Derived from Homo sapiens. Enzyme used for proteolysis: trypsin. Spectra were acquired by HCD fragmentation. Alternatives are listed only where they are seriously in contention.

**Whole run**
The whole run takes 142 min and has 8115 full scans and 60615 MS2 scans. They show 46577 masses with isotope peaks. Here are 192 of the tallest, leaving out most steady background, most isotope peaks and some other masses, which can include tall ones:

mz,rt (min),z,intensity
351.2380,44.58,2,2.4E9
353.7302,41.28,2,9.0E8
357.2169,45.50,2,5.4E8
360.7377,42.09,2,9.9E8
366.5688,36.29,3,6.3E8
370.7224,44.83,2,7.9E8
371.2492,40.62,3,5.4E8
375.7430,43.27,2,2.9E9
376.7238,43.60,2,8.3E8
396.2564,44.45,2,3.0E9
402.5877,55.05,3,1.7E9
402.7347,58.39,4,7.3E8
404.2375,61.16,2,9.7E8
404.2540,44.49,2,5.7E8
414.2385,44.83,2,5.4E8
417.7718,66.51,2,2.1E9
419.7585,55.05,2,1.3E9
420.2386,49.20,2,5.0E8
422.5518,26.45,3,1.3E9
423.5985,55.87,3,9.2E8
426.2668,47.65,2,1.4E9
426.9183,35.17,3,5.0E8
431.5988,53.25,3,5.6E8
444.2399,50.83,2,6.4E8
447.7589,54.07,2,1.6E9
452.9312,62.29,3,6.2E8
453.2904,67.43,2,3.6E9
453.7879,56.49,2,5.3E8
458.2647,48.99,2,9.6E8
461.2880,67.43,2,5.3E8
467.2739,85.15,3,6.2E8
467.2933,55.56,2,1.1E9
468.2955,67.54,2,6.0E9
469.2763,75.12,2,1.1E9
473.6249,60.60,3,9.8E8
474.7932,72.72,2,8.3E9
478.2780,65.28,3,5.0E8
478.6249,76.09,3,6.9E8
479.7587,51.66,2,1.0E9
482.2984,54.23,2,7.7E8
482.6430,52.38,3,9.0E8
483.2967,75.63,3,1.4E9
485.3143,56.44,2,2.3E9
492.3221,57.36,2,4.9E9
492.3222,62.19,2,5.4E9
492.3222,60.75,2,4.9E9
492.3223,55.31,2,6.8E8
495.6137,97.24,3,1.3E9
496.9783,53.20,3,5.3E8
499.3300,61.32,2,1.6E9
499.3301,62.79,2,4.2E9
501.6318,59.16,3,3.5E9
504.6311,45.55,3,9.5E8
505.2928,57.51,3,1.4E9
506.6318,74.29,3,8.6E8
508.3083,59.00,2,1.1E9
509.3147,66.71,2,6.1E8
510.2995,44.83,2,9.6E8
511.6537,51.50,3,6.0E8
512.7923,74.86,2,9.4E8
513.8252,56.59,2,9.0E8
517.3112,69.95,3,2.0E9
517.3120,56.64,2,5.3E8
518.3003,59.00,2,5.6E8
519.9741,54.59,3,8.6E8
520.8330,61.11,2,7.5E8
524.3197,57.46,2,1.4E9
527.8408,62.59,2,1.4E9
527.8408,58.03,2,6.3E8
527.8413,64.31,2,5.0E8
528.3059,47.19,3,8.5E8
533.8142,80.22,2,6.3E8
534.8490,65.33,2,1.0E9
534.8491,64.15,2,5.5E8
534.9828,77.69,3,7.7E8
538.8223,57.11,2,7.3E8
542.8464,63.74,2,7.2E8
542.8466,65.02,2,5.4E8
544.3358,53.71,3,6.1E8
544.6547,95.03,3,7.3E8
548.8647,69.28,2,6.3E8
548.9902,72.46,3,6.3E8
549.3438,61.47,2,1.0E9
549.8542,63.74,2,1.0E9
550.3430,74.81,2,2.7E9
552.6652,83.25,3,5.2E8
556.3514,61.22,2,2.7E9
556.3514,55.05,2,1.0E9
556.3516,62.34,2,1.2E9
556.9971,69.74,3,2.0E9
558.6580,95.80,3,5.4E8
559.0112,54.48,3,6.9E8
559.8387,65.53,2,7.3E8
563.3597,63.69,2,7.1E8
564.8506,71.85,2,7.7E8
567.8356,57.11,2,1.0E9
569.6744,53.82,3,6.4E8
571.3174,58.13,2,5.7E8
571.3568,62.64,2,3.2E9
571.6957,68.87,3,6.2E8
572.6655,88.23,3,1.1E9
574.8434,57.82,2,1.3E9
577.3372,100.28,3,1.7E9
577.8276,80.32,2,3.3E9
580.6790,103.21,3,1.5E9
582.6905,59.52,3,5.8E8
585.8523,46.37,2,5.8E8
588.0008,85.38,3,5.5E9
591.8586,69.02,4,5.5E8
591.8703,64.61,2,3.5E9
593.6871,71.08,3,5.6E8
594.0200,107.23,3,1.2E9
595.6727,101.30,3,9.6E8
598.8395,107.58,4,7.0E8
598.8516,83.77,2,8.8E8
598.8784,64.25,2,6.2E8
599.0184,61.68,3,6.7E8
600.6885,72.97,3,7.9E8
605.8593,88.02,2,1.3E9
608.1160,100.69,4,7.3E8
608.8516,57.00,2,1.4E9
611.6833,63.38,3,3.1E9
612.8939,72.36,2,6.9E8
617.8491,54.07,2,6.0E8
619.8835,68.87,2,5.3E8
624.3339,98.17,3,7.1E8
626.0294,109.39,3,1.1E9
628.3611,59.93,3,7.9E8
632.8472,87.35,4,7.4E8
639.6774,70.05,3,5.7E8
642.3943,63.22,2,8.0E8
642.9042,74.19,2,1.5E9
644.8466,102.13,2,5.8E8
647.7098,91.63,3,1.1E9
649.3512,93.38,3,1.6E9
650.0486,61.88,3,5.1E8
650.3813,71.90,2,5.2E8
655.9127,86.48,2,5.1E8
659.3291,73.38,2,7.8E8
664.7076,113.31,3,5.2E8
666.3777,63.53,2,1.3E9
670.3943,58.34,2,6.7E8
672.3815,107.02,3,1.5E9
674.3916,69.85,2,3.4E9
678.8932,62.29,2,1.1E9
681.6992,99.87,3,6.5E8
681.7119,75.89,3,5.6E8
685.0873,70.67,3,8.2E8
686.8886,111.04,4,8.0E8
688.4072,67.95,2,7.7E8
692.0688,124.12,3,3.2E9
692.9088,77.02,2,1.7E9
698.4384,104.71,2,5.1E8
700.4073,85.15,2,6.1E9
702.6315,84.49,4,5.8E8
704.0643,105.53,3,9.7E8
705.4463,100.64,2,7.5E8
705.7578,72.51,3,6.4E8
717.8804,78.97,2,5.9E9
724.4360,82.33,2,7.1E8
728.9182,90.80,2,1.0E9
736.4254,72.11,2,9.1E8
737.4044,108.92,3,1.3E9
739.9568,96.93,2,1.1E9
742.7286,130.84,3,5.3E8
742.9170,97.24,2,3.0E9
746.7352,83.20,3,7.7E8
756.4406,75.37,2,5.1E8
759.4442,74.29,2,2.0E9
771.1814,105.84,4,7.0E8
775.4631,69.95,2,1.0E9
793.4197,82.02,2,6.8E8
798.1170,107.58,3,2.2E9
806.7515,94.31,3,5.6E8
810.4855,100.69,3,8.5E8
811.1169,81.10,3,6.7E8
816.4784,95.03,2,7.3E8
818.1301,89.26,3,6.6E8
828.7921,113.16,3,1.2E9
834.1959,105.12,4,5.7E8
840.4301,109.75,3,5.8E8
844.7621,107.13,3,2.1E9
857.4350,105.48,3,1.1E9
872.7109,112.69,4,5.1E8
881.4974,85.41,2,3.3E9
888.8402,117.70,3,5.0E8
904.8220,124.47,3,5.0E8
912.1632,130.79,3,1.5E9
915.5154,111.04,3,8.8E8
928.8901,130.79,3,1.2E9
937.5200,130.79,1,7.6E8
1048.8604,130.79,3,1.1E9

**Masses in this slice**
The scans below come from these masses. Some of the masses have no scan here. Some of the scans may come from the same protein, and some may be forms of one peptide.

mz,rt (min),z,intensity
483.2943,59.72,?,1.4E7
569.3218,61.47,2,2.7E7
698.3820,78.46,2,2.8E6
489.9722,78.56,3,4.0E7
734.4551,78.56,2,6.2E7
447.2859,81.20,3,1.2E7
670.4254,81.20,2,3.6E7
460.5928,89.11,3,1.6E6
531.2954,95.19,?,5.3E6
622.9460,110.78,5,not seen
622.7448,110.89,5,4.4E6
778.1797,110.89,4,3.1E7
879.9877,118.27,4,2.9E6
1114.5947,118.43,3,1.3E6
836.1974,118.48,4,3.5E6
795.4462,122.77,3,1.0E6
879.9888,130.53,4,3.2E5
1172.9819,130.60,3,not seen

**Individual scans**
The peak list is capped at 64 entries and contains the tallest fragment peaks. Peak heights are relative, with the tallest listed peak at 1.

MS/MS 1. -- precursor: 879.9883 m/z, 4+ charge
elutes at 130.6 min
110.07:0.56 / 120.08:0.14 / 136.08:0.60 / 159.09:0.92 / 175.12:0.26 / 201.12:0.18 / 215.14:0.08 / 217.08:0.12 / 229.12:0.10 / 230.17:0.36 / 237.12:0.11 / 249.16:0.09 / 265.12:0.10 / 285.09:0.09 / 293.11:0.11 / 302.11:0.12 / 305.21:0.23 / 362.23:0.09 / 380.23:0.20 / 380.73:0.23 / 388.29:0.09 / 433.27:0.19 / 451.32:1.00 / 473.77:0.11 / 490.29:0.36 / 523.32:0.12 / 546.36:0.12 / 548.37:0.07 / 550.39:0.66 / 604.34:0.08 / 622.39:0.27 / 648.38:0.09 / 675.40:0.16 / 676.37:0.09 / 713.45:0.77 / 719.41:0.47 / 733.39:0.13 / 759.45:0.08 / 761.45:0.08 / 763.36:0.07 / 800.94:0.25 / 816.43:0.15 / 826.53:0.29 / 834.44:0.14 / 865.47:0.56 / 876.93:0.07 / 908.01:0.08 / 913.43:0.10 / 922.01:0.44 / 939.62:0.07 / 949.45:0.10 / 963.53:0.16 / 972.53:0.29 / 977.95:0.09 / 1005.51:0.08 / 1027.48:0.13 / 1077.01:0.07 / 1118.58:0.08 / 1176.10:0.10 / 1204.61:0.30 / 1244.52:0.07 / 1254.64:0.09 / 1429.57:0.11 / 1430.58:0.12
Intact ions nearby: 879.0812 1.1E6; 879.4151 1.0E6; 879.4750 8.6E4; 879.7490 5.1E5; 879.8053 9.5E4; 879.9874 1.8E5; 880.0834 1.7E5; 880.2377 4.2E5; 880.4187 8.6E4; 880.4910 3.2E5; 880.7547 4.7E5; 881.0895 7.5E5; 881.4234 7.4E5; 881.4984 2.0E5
Proposed peptide: [+304.2071]-QLENSEK[+304.2071]YEITYEDGVAILYVK[+304.2071] (high, 99%)
Source protein: Titin (TTN, Q8WZ42)
What each peak is: 136.08 = Imm-Y, 215.14 = int(IT), 217.08 = int(SE), 237.12 = int(TY-CO), 265.12 = int(TY), 293.11 = int(YE), 305.21 = tag ion, 433.27 = b1, 451.32 = y1, 546.36 = b2, 550.39 = y2, 675.40 = b3, 713.45 = y3, 719.41 = b7++, 800.94 = b8++, 826.53 = y4, 865.47 = b9++, 922.01 = b10++, 939.62 = y5, 963.53 = b11-H2O++, 972.53 = b11++, 1005.51 = b6, 1118.58 = b13++, 1176.10 = b14++, 1204.61 = b15++

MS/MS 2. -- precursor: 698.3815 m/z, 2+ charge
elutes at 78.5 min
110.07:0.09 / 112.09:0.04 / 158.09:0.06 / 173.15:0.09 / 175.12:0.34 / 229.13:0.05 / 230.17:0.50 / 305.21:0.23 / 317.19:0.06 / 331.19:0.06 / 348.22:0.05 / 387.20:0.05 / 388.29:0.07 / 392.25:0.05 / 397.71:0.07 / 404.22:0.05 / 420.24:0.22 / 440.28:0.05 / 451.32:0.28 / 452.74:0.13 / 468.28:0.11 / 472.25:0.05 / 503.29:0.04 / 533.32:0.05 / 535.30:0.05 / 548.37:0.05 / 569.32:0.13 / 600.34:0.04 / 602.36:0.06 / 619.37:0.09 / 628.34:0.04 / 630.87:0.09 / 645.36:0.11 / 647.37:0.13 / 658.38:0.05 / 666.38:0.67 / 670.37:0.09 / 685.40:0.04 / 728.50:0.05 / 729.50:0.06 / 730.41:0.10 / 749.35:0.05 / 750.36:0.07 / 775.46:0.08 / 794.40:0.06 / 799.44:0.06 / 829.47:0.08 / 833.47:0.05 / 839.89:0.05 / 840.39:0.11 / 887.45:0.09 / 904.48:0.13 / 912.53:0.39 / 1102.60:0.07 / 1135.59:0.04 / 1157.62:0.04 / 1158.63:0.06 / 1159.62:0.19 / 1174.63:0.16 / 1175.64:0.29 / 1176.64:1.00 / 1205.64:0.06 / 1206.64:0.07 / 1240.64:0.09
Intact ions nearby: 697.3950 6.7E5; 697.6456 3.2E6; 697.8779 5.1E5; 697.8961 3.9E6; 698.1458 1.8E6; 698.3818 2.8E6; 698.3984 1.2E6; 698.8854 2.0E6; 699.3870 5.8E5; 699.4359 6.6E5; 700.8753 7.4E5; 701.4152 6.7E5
Proposed peptide: [+304.2071]-DLNM[+15.9949]VVSAAR (high, 99%)
Source protein: Titin (TTN, Q8WZ42)
What each peak is: 112.09 = Imm-R-NH3, 158.09 = y1-NH3, 175.12 = y1, 229.13 = y2-NH3, 305.21 = tag ion, 317.19 = y3, 387.20 = y4-NH3, 392.25 = a1, 404.22 = y4, 420.24 = b1, 503.29 = y5, 533.32 = b2, 602.36 = y6, 619.37 = a3, 647.37 = b3, 666.38 = precursor-CH4SO++, 685.40 = y7-CH4SO, 730.41 = b4-CH4SO, 794.40 = b4, 799.44 = y8-CH4SO, 829.47 = b5-CH4SO, 912.53 = y9-CH4SO

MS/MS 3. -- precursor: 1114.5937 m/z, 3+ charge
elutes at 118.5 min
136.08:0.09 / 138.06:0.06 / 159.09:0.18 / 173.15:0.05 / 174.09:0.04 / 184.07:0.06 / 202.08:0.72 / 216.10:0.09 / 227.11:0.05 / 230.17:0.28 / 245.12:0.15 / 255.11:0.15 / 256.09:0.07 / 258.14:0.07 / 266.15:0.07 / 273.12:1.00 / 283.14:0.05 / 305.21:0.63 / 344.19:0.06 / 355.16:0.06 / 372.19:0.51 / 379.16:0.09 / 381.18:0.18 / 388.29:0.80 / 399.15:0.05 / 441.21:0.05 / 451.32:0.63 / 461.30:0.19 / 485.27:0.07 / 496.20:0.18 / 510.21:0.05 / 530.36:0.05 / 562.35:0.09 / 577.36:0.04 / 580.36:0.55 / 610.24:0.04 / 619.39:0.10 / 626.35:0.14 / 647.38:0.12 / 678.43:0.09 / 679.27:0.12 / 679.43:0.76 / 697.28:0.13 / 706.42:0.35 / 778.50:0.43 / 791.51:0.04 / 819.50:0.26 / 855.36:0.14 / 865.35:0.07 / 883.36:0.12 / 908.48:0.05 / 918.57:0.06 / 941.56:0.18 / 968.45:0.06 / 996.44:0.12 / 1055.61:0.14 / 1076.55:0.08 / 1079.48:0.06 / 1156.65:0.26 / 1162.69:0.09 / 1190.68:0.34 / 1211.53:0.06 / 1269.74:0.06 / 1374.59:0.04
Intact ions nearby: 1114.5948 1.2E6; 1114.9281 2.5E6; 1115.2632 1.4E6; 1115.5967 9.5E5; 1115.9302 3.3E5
Proposed peptide: NSAVISWK[+304.2071]PPADDGGSWITNYVVEK[+304.2071] (high, 99%)
Source protein: Titin (TTN, Q8WZ42)
What each peak is: 136.08 = Imm-Y, 159.09 = Imm-W, 174.09 = a2, 184.07 = b2-H2O, 202.08 = b2, 216.10 = int(TN), 245.12 = a3, 255.11 = b3-H2O, 256.09 = b3-NH3, 258.14 = int(SAV), 266.15 = int(PPA), 273.12 = b3, 305.21 = tag ion, 344.19 = a4, 355.16 = b4-NH3, 372.19 = b4, 379.16 = int(TNY), 381.18 = int(PPAD), 399.15 = int(PADD), 451.32 = y1, 485.27 = b5, 496.20 = int(PPADD), 530.36 = int(K[+304.2071]P), 562.35 = y2-H2O, 580.36 = y2, 619.39 = int(WK[+304.2071]), 679.43 = y3, 706.42 = int(SWK[+304.2071]), 778.50 = y4, 819.50 = int(ISWK[+304.2071]), 941.56 = y5, 1055.61 = y6, 1076.55 = y17++, 1156.65 = y7, 1162.69 = a8, 1190.68 = b8, 1269.74 = y8

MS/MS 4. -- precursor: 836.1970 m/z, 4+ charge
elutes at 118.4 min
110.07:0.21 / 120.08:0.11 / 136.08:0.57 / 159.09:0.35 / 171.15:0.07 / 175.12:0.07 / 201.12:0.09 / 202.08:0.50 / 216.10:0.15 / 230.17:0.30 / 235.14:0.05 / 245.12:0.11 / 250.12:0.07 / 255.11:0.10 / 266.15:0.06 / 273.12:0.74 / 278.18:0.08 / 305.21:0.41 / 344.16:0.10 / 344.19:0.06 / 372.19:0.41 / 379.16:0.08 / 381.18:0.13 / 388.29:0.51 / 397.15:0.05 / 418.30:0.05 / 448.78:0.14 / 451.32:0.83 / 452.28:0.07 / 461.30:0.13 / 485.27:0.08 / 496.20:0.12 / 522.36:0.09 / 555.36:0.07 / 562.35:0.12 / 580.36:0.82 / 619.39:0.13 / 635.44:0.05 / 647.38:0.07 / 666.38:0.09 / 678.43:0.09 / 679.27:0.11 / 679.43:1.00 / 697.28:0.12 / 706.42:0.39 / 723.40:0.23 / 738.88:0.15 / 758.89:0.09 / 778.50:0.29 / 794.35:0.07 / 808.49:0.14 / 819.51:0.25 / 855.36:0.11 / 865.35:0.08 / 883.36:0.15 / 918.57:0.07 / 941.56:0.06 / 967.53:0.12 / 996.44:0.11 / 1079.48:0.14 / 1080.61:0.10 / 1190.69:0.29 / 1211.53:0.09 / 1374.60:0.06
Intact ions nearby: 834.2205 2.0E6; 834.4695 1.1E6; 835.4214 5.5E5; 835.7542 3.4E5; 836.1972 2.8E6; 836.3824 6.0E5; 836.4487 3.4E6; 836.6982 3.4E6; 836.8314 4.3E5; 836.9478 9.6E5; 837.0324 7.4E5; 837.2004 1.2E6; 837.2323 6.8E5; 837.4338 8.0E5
The same neutral mass as scan 3, in a different charge state and at about the same time. The peaks in common include scan 3's b4, b5, b8, y1, y2, y3, y4 and y5.
Proposed peptide: NSAVISWK[+304.2071]PPADDGGSWITNYVVEK[+304.2071] (fairly high, 90%)
Source protein: Titin (TTN, Q8WZ42)
What each peak is: 136.08 = Imm-Y, 159.09 = Imm-W, 201.12 = int(IS), 202.08 = b2, 216.10 = int(TN), 245.12 = a3, 255.11 = b3-H2O, 266.15 = int(PPA), 273.12 = b3, 305.21 = tag ion, 344.19 = a4, 372.19 = b4, 379.16 = int(TNY), 381.18 = int(PPAD), 451.32 = y1, 485.27 = b5, 496.20 = int(PPADD), 562.35 = y2-H2O, 580.36 = y2, 619.39 = int(WK[+304.2071]), 679.43 = y3, 706.42 = int(SWK[+304.2071]), 778.50 = y4, 819.51 = int(ISWK[+304.2071]), 941.56 = y5, 1190.69 = b8

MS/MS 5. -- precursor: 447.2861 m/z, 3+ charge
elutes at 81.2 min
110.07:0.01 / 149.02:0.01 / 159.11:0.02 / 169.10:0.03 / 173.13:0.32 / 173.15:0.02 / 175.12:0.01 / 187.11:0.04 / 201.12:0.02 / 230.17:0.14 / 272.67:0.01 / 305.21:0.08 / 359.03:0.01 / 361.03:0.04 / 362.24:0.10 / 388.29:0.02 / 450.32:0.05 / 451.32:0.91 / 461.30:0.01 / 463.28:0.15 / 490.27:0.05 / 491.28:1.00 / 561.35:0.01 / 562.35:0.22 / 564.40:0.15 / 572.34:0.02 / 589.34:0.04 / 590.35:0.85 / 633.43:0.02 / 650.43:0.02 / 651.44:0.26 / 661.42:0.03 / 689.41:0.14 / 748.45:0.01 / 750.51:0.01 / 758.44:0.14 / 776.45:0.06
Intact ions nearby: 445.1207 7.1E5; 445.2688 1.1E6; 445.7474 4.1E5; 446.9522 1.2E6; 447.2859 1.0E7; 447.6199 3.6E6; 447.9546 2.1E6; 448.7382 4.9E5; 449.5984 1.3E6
Proposed peptide: [+304.2071]-GEVVSIK[+304.2071] (high, 99%)
Source protein: Titin (TTN, Q8WZ42)
What each peak is: 159.11 = int(VS-CO), 169.10 = int(VS-H2O), 173.13 = int(SI-CO), 187.11 = int(VS), 201.12 = int(SI), 305.21 = tag ion, 362.24 = b1, 451.32 = y1, 463.28 = a2, 491.28 = b2, 562.35 = a3, 564.40 = y2, 572.34 = b3-H2O, 590.35 = b3, 633.43 = y3-H2O, 651.44 = y3, 661.42 = a4, 689.41 = b4, 748.45 = a5, 750.51 = y4, 758.44 = b5-H2O, 776.45 = b5

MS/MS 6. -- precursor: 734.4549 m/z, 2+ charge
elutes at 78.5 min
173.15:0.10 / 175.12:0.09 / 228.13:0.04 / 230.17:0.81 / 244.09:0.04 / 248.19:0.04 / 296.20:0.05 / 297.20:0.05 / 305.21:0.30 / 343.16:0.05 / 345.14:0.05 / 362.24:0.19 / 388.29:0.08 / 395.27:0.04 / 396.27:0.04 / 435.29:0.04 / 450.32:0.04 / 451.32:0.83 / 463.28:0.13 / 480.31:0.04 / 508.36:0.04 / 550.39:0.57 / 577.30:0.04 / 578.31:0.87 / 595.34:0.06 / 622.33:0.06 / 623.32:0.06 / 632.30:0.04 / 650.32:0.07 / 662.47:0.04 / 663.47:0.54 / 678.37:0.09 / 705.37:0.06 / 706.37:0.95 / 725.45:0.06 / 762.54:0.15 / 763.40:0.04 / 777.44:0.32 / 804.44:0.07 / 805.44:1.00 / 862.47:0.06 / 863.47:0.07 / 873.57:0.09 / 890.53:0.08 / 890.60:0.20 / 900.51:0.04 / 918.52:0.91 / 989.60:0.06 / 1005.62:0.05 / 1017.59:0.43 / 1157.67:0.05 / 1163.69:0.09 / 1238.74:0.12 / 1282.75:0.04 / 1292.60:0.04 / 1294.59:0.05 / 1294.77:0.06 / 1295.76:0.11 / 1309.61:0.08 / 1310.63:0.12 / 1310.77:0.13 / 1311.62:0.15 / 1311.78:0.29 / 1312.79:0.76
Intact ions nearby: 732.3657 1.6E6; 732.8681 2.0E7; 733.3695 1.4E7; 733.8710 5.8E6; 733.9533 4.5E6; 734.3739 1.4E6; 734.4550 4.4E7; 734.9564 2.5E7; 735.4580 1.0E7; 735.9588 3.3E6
Proposed peptide: [+304.2071]-GTDQVLVK[+304.2071] (high, 99%)
Source protein: Titin (TTN, Q8WZ42)
What each peak is: 228.13 = int(QV), 244.09 = int(DQ), 305.21 = tag ion, 343.16 = int(DQV), 345.14 = int(TDQ), 362.24 = b1, 435.29 = a2, 451.32 = y1, 463.28 = b2, 550.39 = y2, 578.31 = b3, 663.47 = y3, 678.37 = a4, 706.37 = b4, 725.45 = precursor-H2O++, 762.54 = y4, 777.44 = a5, 805.44 = b5, 873.57 = y5-NH3, 890.53 = a6, 890.60 = y5, 900.51 = b6-H2O, 918.52 = b6, 989.60 = a7, 1005.62 = y6, 1017.59 = b7

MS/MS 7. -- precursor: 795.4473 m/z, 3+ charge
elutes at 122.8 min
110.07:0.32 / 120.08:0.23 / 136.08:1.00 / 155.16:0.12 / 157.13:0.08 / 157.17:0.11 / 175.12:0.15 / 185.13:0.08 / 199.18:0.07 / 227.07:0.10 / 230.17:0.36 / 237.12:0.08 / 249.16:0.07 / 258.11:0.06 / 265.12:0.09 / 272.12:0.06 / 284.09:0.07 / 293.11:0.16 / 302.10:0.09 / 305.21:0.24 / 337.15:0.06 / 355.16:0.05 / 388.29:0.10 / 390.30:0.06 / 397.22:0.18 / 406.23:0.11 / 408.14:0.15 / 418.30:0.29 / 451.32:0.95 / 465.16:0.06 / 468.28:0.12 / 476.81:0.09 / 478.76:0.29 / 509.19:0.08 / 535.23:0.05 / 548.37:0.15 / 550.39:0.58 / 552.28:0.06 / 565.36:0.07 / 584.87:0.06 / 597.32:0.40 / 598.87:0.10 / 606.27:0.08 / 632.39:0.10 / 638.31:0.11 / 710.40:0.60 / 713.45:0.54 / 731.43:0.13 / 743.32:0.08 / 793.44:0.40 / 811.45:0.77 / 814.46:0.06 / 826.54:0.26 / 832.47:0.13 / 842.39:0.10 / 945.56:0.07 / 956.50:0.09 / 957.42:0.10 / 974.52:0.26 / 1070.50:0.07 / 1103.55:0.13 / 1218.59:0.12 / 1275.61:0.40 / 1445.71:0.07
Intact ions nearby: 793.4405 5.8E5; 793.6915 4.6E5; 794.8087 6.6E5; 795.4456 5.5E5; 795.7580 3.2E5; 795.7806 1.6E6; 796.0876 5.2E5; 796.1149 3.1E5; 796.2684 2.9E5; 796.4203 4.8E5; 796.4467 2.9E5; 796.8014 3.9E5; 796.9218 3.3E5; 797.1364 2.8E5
Against scan 1, the neutral mass is about 1132.60 Da lighter. Shared peaks include that scan's y1, y2, y3 and y4.
Proposed peptide: [+304.2071]-YEITYEDGVAILYVK[+304.2071] (high, 99%)
Source protein: Titin (TTN, Q8WZ42)
What each peak is: 136.08 = Imm-Y, 157.13 = int(AI-CO), 185.13 = int(AI), 237.12 = int(TY-CO), 265.12 = int(TY), 272.12 = int(DGV), 284.09 = int(EDG-H2O), 293.11 = int(YE), 302.10 = int(EDG), 305.21 = tag ion, 408.14 = int(YED), 451.32 = y1, 465.16 = int(YEDG), 468.28 = b1, 509.19 = int(TYED), 550.39 = y2, 597.32 = b2, 710.40 = b3, 713.45 = y3, 793.44 = b4-H2O, 811.45 = b4, 826.54 = y4, 956.50 = b5-H2O, 974.52 = b5, 1103.55 = b6, 1218.59 = b7, 1275.61 = b8, 1445.71 = b10

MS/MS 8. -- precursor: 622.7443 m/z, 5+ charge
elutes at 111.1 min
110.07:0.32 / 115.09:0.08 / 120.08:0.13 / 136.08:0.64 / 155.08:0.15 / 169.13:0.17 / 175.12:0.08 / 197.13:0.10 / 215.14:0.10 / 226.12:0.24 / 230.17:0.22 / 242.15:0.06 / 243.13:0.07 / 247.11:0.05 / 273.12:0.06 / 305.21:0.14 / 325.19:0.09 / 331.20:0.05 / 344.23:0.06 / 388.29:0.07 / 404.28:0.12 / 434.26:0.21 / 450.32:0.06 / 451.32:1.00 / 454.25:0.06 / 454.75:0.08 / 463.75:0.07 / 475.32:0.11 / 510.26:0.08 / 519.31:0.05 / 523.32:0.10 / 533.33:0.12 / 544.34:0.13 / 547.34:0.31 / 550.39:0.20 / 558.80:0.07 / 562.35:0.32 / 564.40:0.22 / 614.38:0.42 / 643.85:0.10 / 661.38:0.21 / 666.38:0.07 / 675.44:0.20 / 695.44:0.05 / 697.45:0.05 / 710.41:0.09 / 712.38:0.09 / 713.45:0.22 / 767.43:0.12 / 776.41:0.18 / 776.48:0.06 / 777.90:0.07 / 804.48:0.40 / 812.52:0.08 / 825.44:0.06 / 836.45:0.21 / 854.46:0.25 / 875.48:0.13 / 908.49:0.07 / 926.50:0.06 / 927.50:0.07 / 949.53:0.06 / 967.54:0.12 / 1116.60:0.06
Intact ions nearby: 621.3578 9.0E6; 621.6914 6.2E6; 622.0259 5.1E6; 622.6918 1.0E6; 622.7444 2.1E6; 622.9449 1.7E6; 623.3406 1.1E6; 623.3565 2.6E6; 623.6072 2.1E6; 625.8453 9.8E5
Proposed peptide: [+304.2071]-VASIEIGPVSGQIMHAVGEEGGHVK[+304.2071] (high, 99%)
Source protein: Titin (TTN, Q8WZ42)
What each peak is: 110.07 = Imm-H, 273.12 = int(SGQ), 305.21 = tag ion, 344.23 = y3++, 404.28 = b1, 451.32 = y1, 475.32 = b2, 544.34 = b3-H2O, 550.39 = y2, 558.80 = y8++, 562.35 = b3, 643.85 = y10++, 675.44 = b4, 712.38 = y11++, 776.48 = a5, 777.90 = y12++, 804.48 = b5, 825.44 = y13-H2O++, 1116.60 = y8

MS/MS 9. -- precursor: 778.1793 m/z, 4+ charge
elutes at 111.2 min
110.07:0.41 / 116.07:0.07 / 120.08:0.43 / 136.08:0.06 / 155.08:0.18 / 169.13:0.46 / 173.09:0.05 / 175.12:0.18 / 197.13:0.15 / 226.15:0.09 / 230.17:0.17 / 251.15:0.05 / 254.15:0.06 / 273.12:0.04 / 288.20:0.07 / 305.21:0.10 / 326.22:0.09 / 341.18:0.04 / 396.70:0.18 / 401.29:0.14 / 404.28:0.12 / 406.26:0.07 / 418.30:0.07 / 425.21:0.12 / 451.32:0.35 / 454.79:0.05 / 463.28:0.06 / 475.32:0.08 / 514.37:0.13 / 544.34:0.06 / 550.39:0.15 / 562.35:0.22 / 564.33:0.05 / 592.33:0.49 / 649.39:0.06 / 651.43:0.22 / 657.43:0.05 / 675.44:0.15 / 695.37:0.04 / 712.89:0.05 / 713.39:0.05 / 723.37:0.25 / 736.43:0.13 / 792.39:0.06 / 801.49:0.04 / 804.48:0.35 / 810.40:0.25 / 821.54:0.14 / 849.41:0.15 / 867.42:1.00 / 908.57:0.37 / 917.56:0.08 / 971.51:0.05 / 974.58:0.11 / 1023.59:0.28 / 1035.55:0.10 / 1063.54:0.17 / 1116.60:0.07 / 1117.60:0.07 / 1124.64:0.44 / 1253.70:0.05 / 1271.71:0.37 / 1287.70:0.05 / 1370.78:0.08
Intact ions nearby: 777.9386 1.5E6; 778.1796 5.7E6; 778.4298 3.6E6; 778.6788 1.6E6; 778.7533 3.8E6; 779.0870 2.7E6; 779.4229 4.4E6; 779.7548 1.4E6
Same neutral mass as scan 8, in a different charge state and at about the same time. Shared peaks include that scan's b1, b2, b3, b4, b5, y1, y2 and y8.
Proposed peptide: [+304.2071]-VASIEIGPVSGQIMHAVGEEGGHVK[+304.2071] (fairly high, 90%)
Source protein: Titin (TTN, Q8WZ42)
What each peak is: 110.07 = Imm-H, 254.15 = int(GPV), 273.12 = int(SGQ), 305.21 = tag ion, 341.18 = int(GPVS), 404.28 = b1, 451.32 = y1, 475.32 = b2, 544.34 = b3-H2O, 550.39 = y2, 562.35 = b3, 657.43 = b4-H2O, 675.44 = b4, 801.49 = y5, 804.48 = b5, 917.56 = b6, 974.58 = b7, 1116.60 = y8, 1117.60 = y8 13C
Another precursor seems to contribute: [+304.2071]-TGEMSGPVFTDSGIHIILR, charge 3, m/z 778.75; its peaks: 175.12 = y1, 288.20 = y2, 401.29 = y3, 463.28 = b2, 514.37 = y4, 592.33 = b3, 651.43 = y5, 723.37 = b4, 810.40 = b5, 821.54 = y7, 867.42 = b6, 908.57 = y8, 1023.59 = y9, 1063.54 = b8, 1124.64 = y10, 1271.71 = y11, 1370.78 = y12

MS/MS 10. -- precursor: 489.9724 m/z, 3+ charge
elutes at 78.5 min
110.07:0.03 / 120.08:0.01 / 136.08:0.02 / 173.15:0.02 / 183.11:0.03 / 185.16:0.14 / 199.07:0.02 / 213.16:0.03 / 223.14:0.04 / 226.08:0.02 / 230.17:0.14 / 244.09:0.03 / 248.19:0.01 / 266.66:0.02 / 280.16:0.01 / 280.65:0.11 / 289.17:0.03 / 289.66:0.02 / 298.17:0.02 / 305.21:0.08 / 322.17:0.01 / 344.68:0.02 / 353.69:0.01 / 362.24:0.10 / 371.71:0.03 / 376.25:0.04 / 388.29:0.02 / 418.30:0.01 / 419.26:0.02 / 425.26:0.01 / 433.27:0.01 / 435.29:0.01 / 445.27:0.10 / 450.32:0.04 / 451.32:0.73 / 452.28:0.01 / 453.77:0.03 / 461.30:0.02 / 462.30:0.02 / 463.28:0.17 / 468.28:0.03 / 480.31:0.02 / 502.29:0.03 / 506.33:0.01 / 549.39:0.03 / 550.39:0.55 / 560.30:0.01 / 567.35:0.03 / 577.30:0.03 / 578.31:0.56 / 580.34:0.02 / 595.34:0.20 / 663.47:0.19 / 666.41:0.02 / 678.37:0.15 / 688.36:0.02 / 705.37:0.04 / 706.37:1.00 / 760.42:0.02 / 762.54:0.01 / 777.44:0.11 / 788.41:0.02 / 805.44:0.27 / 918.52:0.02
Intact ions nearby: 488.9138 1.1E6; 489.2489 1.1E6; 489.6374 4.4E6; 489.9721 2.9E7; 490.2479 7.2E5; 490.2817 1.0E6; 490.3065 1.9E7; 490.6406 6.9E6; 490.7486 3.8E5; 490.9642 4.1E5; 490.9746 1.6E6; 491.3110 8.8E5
Same neutral mass as scan 6, in a different charge state and at about the same time. Recurring here: scan 6's b3, b4, b5, b6, y1, y2, y3 and y4.
Proposed peptide: [+304.2071]-GTDQVLVK[+304.2071] (high, 99%)
Source protein: Titin (TTN, Q8WZ42)
What each peak is: 185.16 = int(VL-CO), 213.16 = int(VL), 244.09 = int(DQ), 305.21 = tag ion, 362.24 = b1, 435.29 = a2, 445.27 = b2-H2O, 451.32 = y1, 463.28 = b2, 550.39 = y2, 560.30 = b3-H2O, 578.31 = b3, 663.47 = y3, 678.37 = a4, 688.36 = b4-H2O, 706.37 = b4, 762.54 = y4, 777.44 = a5, 788.41 = b5-NH3, 805.44 = b5, 918.52 = b6

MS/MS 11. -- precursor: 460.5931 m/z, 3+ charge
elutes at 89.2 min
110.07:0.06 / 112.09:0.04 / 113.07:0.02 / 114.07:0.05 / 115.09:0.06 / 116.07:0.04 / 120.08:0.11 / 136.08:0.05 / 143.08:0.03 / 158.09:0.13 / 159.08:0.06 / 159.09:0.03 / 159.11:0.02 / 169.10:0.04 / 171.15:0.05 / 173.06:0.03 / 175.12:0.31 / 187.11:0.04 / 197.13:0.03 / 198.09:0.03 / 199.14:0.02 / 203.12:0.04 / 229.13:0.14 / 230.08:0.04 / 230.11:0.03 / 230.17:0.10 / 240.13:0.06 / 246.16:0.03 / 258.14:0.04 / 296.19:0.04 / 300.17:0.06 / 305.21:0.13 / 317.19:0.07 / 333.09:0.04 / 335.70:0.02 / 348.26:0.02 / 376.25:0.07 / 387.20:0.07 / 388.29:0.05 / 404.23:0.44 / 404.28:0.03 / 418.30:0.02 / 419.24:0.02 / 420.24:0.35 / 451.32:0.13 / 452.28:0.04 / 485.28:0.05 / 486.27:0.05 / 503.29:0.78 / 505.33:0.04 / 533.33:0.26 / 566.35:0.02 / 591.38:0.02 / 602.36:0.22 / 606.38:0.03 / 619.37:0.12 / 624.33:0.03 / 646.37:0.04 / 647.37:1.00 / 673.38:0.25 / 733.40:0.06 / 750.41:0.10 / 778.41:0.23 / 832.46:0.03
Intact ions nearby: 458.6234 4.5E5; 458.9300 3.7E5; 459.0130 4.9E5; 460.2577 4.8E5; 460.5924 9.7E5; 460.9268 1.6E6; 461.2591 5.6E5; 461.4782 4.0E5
Relative to scan 2, the neutral mass is about 15.99 Da lighter. Recurring here: scan 2's b1, b2, b3, y1, y3, y4, y5 and y6. Moved by the same mass: that scan's b4 to 778.41.
Proposed peptide: [+304.2071]-DLNMVVSAAR (high, 99%)
Source protein: Titin (TTN, Q8WZ42)
What each peak is: 112.09 = Imm-R-NH3, 115.09 = int(AA-CO), 143.08 = int(AA), 158.09 = y1-NH3, 159.08 = int(SA), 159.11 = int(VS-CO), 169.10 = int(VS-H2O), 171.15 = int(VV-CO), 175.12 = y1, 187.11 = int(VS), 199.14 = int(VV), 229.13 = y2-NH3, 230.11 = int(SAA), 240.13 = int(VSA-H2O), 246.16 = y2, 258.14 = int(VSA), 300.17 = y3-NH3, 305.21 = tag ion, 317.19 = y3, 387.20 = y4-NH3, 404.23 = y4, 420.24 = b1, 485.28 = y5-H2O, 486.27 = y5-NH3, 503.29 = y5, 505.33 = a2, 533.33 = b2, 602.36 = y6, 619.37 = a3, 647.37 = b3, 733.40 = y7, 750.41 = a4, 778.41 = b4

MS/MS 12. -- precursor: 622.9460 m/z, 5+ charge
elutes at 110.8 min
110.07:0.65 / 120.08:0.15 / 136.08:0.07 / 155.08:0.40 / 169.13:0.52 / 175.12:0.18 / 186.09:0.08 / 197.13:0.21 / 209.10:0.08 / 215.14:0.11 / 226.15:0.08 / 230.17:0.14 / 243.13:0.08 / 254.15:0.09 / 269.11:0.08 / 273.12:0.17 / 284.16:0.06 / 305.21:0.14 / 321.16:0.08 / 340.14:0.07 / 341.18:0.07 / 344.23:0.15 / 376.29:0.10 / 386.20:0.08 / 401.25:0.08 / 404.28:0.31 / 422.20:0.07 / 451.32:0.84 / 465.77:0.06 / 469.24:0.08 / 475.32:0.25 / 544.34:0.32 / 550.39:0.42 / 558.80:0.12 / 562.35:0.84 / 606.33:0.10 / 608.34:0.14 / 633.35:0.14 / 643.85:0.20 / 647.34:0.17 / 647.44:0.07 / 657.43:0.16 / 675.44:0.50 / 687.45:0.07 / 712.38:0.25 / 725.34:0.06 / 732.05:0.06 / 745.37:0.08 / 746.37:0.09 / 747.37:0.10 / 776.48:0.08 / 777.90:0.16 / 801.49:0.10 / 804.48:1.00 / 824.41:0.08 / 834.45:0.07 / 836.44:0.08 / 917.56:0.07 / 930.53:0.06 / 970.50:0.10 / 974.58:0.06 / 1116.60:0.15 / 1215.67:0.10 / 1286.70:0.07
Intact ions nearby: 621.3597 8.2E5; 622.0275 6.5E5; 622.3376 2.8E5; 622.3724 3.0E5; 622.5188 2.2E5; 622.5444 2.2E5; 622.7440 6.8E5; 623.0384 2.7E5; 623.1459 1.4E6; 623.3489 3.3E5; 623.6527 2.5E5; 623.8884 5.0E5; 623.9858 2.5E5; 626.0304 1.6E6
Proposed peptide: [+304.2071]-VASIEIGPVSGQIMHAVGEEGGHVK[+304.2071] picked at isotope +1 (high, 99%)
Source protein: Titin (TTN, Q8WZ42)
What each peak is: 110.07 = Imm-H, 155.08 = int(GP), 169.13 = int(PV-CO), 186.09 = int(GQ), 197.13 = int(PV), 209.10 = int(HA), 215.14 = int(IE-CO), 243.13 = int(IE), 254.15 = int(GPV), 269.11 = int(MH), 273.12 = int(SGQ), 284.16 = int(PVS), 305.21 = tag ion, 340.14 = int(MHA), 341.18 = int(GPVS), 344.23 = y3++, 376.29 = a1, 386.20 = int(SGQI), 401.25 = y5++, 404.28 = b1, 451.32 = y1, 465.77 = y6++, 469.24 = int(PVSGQ), 475.32 = b2, 544.34 = b3-H2O, 550.39 = y2, 558.80 = y8++, 562.35 = b3, 608.34 = y9++, 643.85 = y10++, 647.34 = y16+++, 647.44 = a4, 657.43 = b4-H2O, 675.44 = b4, 687.45 = y3, 712.38 = y11++, 776.48 = a5, 777.90 = y12++, 801.49 = y5, 804.48 = b5, 834.45 = y13++, 917.56 = b6, 930.53 = y6, 970.50 = y16++, 974.58 = b7, 1116.60 = y8, 1215.67 = y9, 1286.70 = y10

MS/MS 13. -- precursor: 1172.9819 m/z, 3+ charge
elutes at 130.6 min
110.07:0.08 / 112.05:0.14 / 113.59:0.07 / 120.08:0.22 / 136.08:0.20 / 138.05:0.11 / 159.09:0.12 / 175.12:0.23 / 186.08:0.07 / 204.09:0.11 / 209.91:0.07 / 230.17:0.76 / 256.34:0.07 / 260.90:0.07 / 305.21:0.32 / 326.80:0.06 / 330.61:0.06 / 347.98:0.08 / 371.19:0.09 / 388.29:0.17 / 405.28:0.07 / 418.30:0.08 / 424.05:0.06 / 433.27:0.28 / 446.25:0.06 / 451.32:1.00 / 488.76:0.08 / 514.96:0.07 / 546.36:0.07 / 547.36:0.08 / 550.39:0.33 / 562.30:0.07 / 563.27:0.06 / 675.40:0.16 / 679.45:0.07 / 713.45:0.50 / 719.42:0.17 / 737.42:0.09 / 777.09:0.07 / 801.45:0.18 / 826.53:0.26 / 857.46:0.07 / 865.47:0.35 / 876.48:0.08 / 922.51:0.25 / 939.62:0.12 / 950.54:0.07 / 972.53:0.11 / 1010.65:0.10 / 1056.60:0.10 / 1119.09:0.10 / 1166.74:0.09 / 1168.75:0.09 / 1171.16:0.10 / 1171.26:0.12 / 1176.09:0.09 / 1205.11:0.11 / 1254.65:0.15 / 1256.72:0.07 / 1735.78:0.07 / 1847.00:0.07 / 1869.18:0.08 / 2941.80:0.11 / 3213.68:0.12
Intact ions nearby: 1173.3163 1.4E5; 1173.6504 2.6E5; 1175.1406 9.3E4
The same neutral mass as scan 1, at another charge and at about the same time. Recurring here: that scan's b9++, b11++, b14++, y1, y2, y3, y4 and y5.
Proposed peptide: [+304.2071]-QLENSEK[+304.2071]YEITYEDGVAILYVK[+304.2071] (high, 99%)
Source protein: Titin (TTN, Q8WZ42)
What each peak is: 136.08 = Imm-Y, 305.21 = tag ion, 405.28 = a1, 433.27 = b1, 451.32 = y1, 546.36 = b2, 550.39 = y2, 675.40 = b3, 713.45 = y3, 719.42 = b7++, 826.53 = y4, 865.47 = b9++, 939.62 = y5, 972.53 = b11++, 1010.65 = y6, 1166.74 = y8, 1176.09 = b14++, 1256.72 = y16++

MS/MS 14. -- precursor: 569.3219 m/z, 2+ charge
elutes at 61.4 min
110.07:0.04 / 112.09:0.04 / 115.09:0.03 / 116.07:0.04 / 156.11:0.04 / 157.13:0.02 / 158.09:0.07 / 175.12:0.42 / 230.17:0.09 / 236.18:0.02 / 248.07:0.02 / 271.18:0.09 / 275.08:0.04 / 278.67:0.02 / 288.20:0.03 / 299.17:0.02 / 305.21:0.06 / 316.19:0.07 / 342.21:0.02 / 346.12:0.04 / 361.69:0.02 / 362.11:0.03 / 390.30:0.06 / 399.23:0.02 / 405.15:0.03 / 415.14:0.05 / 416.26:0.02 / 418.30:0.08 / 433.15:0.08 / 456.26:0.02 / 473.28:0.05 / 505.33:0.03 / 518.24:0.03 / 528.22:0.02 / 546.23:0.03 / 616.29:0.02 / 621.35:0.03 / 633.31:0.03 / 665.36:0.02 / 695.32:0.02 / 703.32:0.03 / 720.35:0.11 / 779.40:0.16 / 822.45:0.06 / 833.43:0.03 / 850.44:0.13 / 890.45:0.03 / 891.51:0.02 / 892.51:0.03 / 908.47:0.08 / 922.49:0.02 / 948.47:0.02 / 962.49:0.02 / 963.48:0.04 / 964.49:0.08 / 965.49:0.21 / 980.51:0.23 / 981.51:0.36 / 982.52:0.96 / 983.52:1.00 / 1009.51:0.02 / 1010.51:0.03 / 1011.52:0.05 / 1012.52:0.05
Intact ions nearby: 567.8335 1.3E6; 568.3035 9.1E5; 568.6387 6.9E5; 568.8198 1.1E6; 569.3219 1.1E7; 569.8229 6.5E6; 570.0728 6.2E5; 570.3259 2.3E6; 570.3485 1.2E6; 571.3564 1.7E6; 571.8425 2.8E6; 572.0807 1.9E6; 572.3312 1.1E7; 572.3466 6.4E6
Proposed peptide: [+304.2071]-ISC[+57.0215]GGAIR (high, 99%)
Source protein: Titin (TTN, Q8WZ42)
What each peak is: 112.09 = Imm-R-NH3, 158.09 = y1-NH3, 175.12 = y1, 271.18 = y2-NH3, 275.08 = int(C[+57.0215]GG), 288.20 = y2, 299.17 = int(GGAI), 305.21 = tag ion, 342.21 = y3-NH3, 346.12 = int(C[+57.0215]GGA), 362.11 = int(SC[+57.0215]GG), 390.30 = a1, 399.23 = y4-NH3, 416.26 = y4, 418.30 = b1, 456.26 = y5-NH3, 473.28 = y5, 505.33 = b2, 616.29 = y6-NH3, 633.31 = y6, 665.36 = b3, 703.32 = y7-NH3, 720.35 = y7, 779.40 = b5, 822.45 = a6, 850.44 = b6

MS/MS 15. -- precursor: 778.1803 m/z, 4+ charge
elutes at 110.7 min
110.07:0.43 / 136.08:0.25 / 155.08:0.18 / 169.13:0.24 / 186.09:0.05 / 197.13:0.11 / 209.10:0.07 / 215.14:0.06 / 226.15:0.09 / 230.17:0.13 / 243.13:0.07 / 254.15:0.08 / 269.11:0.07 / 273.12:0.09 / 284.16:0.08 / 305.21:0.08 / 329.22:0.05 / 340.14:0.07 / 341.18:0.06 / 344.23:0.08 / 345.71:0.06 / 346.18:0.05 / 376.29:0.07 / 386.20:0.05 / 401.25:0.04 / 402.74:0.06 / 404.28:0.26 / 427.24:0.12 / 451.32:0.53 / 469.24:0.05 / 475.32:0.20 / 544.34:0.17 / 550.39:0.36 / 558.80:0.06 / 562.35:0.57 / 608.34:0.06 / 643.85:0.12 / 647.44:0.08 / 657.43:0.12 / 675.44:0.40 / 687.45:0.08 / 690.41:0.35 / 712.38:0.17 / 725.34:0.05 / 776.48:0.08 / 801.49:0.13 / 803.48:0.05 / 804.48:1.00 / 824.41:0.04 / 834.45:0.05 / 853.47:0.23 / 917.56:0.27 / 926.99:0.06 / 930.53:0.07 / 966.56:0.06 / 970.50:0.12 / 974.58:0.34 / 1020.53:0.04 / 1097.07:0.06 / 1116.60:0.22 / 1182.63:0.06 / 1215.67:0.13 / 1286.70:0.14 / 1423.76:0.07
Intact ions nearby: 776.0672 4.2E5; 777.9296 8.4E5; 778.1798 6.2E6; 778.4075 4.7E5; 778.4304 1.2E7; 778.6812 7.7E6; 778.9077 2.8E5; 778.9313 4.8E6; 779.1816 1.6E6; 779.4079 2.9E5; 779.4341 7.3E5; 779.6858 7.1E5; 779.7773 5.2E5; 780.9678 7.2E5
Same precursor as scan 9 and at about the same time. The peaks in common include that scan's b4, b5, b6, b7, y1, y2, y5 and y8.
Proposed peptide: [+304.2071]-VASIEIGPVSGQIMHAVGEEGGHVK[+304.2071] (high, 99%)
Source protein: Titin (TTN, Q8WZ42)
What each peak is: 110.07 = Imm-H, 155.08 = int(GP), 169.13 = int(PV-CO), 186.09 = int(GQ), 197.13 = int(PV), 209.10 = int(HA), 215.14 = int(IE-CO), 243.13 = int(IE), 254.15 = int(GPV), 269.11 = int(MH), 273.12 = int(SGQ), 284.16 = int(PVS), 305.21 = tag ion, 340.14 = int(MHA), 341.18 = int(GPVS), 344.23 = y3++, 376.29 = a1, 386.20 = int(SGQI), 401.25 = y5++, 404.28 = b1, 451.32 = y1, 469.24 = int(PVSGQ), 475.32 = b2, 544.34 = b3-H2O, 550.39 = y2, 558.80 = y8++, 562.35 = b3, 608.34 = y9++, 643.85 = y10++, 647.44 = a4, 657.43 = b4-H2O, 675.44 = b4, 687.45 = y3, 712.38 = y11++, 776.48 = a5, 801.49 = y5, 804.48 = b5, 834.45 = y13++, 917.56 = b6, 926.99 = y15++, 930.53 = y6, 970.50 = y16++, 974.58 = b7, 1097.07 = y19++, 1116.60 = y8, 1215.67 = y9, 1286.70 = y10, 1423.76 = y11

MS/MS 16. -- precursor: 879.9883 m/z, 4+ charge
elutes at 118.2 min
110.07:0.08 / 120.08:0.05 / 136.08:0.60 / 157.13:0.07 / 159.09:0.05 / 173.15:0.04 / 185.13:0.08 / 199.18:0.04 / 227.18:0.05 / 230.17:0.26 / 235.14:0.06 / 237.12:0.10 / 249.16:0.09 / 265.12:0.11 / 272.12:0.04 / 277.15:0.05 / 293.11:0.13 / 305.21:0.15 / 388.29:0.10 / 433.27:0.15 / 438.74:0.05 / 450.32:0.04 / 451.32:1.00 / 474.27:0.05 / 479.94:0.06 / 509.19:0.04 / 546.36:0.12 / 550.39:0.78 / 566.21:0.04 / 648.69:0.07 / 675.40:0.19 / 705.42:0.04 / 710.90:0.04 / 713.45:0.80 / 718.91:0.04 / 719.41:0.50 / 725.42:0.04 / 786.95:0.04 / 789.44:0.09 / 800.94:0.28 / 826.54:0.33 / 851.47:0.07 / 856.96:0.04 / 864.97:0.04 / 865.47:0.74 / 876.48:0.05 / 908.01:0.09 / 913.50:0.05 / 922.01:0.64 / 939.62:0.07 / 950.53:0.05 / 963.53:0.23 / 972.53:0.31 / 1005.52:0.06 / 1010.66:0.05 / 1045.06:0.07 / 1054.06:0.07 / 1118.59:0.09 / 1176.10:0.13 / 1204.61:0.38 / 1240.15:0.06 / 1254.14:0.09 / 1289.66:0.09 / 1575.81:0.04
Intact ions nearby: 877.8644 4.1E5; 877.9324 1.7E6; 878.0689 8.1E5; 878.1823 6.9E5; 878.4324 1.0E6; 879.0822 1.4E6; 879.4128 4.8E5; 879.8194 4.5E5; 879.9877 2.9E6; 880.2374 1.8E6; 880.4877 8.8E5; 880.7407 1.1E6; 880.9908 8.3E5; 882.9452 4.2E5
Same precursor as scan 1, but 12 min earlier. The peaks in common include scan 1's b13++, b14++, b15++, y1, y2, y3, y4 and y5.
Proposed peptide: [+304.2071]-QLENSEK[+304.2071]YEITYEDGVAILYVK[+304.2071] (high, 99%)
Source protein: Titin (TTN, Q8WZ42)
What each peak is: 136.08 = Imm-Y, 157.13 = int(AI-CO), 185.13 = int(AI), 199.18 = int(IL-CO), 227.18 = int(IL), 237.12 = int(TY-CO), 249.16 = int(LY-CO), 265.12 = int(TY), 272.12 = int(DGV), 277.15 = int(LY), 293.11 = int(YE), 305.21 = tag ion, 433.27 = b1, 451.32 = y1, 509.19 = int(TYED), 546.36 = b2, 550.39 = y2, 675.40 = b3, 710.90 = b7-NH3++, 713.45 = y3, 719.41 = b7++, 725.42 = int(EK[+304.2071]Y), 789.44 = b4, 800.94 = b8++, 826.54 = y4, 856.96 = b9-NH3++, 865.47 = b9++, 876.48 = b5, 913.50 = b10-NH3++, 922.01 = b10++, 939.62 = y5, 963.53 = b11-H2O++, 972.53 = b11++, 1005.52 = b6, 1010.66 = y6, 1045.06 = b12-H2O++, 1054.06 = b12++, 1118.59 = b13++, 1176.10 = b14++, 1204.61 = b15++, 1254.14 = b16++, 1289.66 = b17++

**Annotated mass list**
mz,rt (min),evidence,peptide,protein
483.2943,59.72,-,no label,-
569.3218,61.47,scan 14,[+304.2071]-ISC[+57.0215]GGAIR,TTN
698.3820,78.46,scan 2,[+304.2071]-DLNM[+15.9949]VVSAAR,TTN
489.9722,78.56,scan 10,[+304.2071]-GTDQVLVK[+304.2071],TTN
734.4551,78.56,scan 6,[+304.2071]-GTDQVLVK[+304.2071],TTN
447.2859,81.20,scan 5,[+304.2071]-GEVVSIK[+304.2071],TTN
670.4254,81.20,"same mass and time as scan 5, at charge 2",[+304.2071]-GEVVSIK[+304.2071],TTN
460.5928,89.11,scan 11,[+304.2071]-DLNMVVSAAR,TTN
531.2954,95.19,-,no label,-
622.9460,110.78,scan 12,[+304.2071]-VASIEIGPVSGQIMHAVGEEGGHVK[+304.2071] picked at isotope +1,TTN
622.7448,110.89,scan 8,[+304.2071]-VASIEIGPVSGQIMHAVGEEGGHVK[+304.2071],TTN
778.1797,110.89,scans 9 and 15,[+304.2071]-VASIEIGPVSGQIMHAVGEEGGHVK[+304.2071],TTN
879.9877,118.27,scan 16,[+304.2071]-QLENSEK[+304.2071]YEITYEDGVAILYVK[+304.2071],TTN
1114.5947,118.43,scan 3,NSAVISWK[+304.2071]PPADDGGSWITNYVVEK[+304.2071],TTN
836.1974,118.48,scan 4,NSAVISWK[+304.2071]PPADDGGSWITNYVVEK[+304.2071],TTN
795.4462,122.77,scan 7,[+304.2071]-YEITYEDGVAILYVK[+304.2071],TTN
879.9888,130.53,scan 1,[+304.2071]-QLENSEK[+304.2071]YEITYEDGVAILYVK[+304.2071],TTN
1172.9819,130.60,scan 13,[+304.2071]-QLENSEK[+304.2071]YEITYEDGVAILYVK[+304.2071],TTN

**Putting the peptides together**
- Scans 1, 2, 3, 4, 5, 6, 7, 8, 9, 10, 11, 12, 13, 14, 15 and 16: 8 peptides of Titin (TTN, Q8WZ42). These scans cover residues 31665-31689, 31969-31975, 32213-32220, 32460-32477, 32489-32513 and 32535-32556 of its 34350 residues.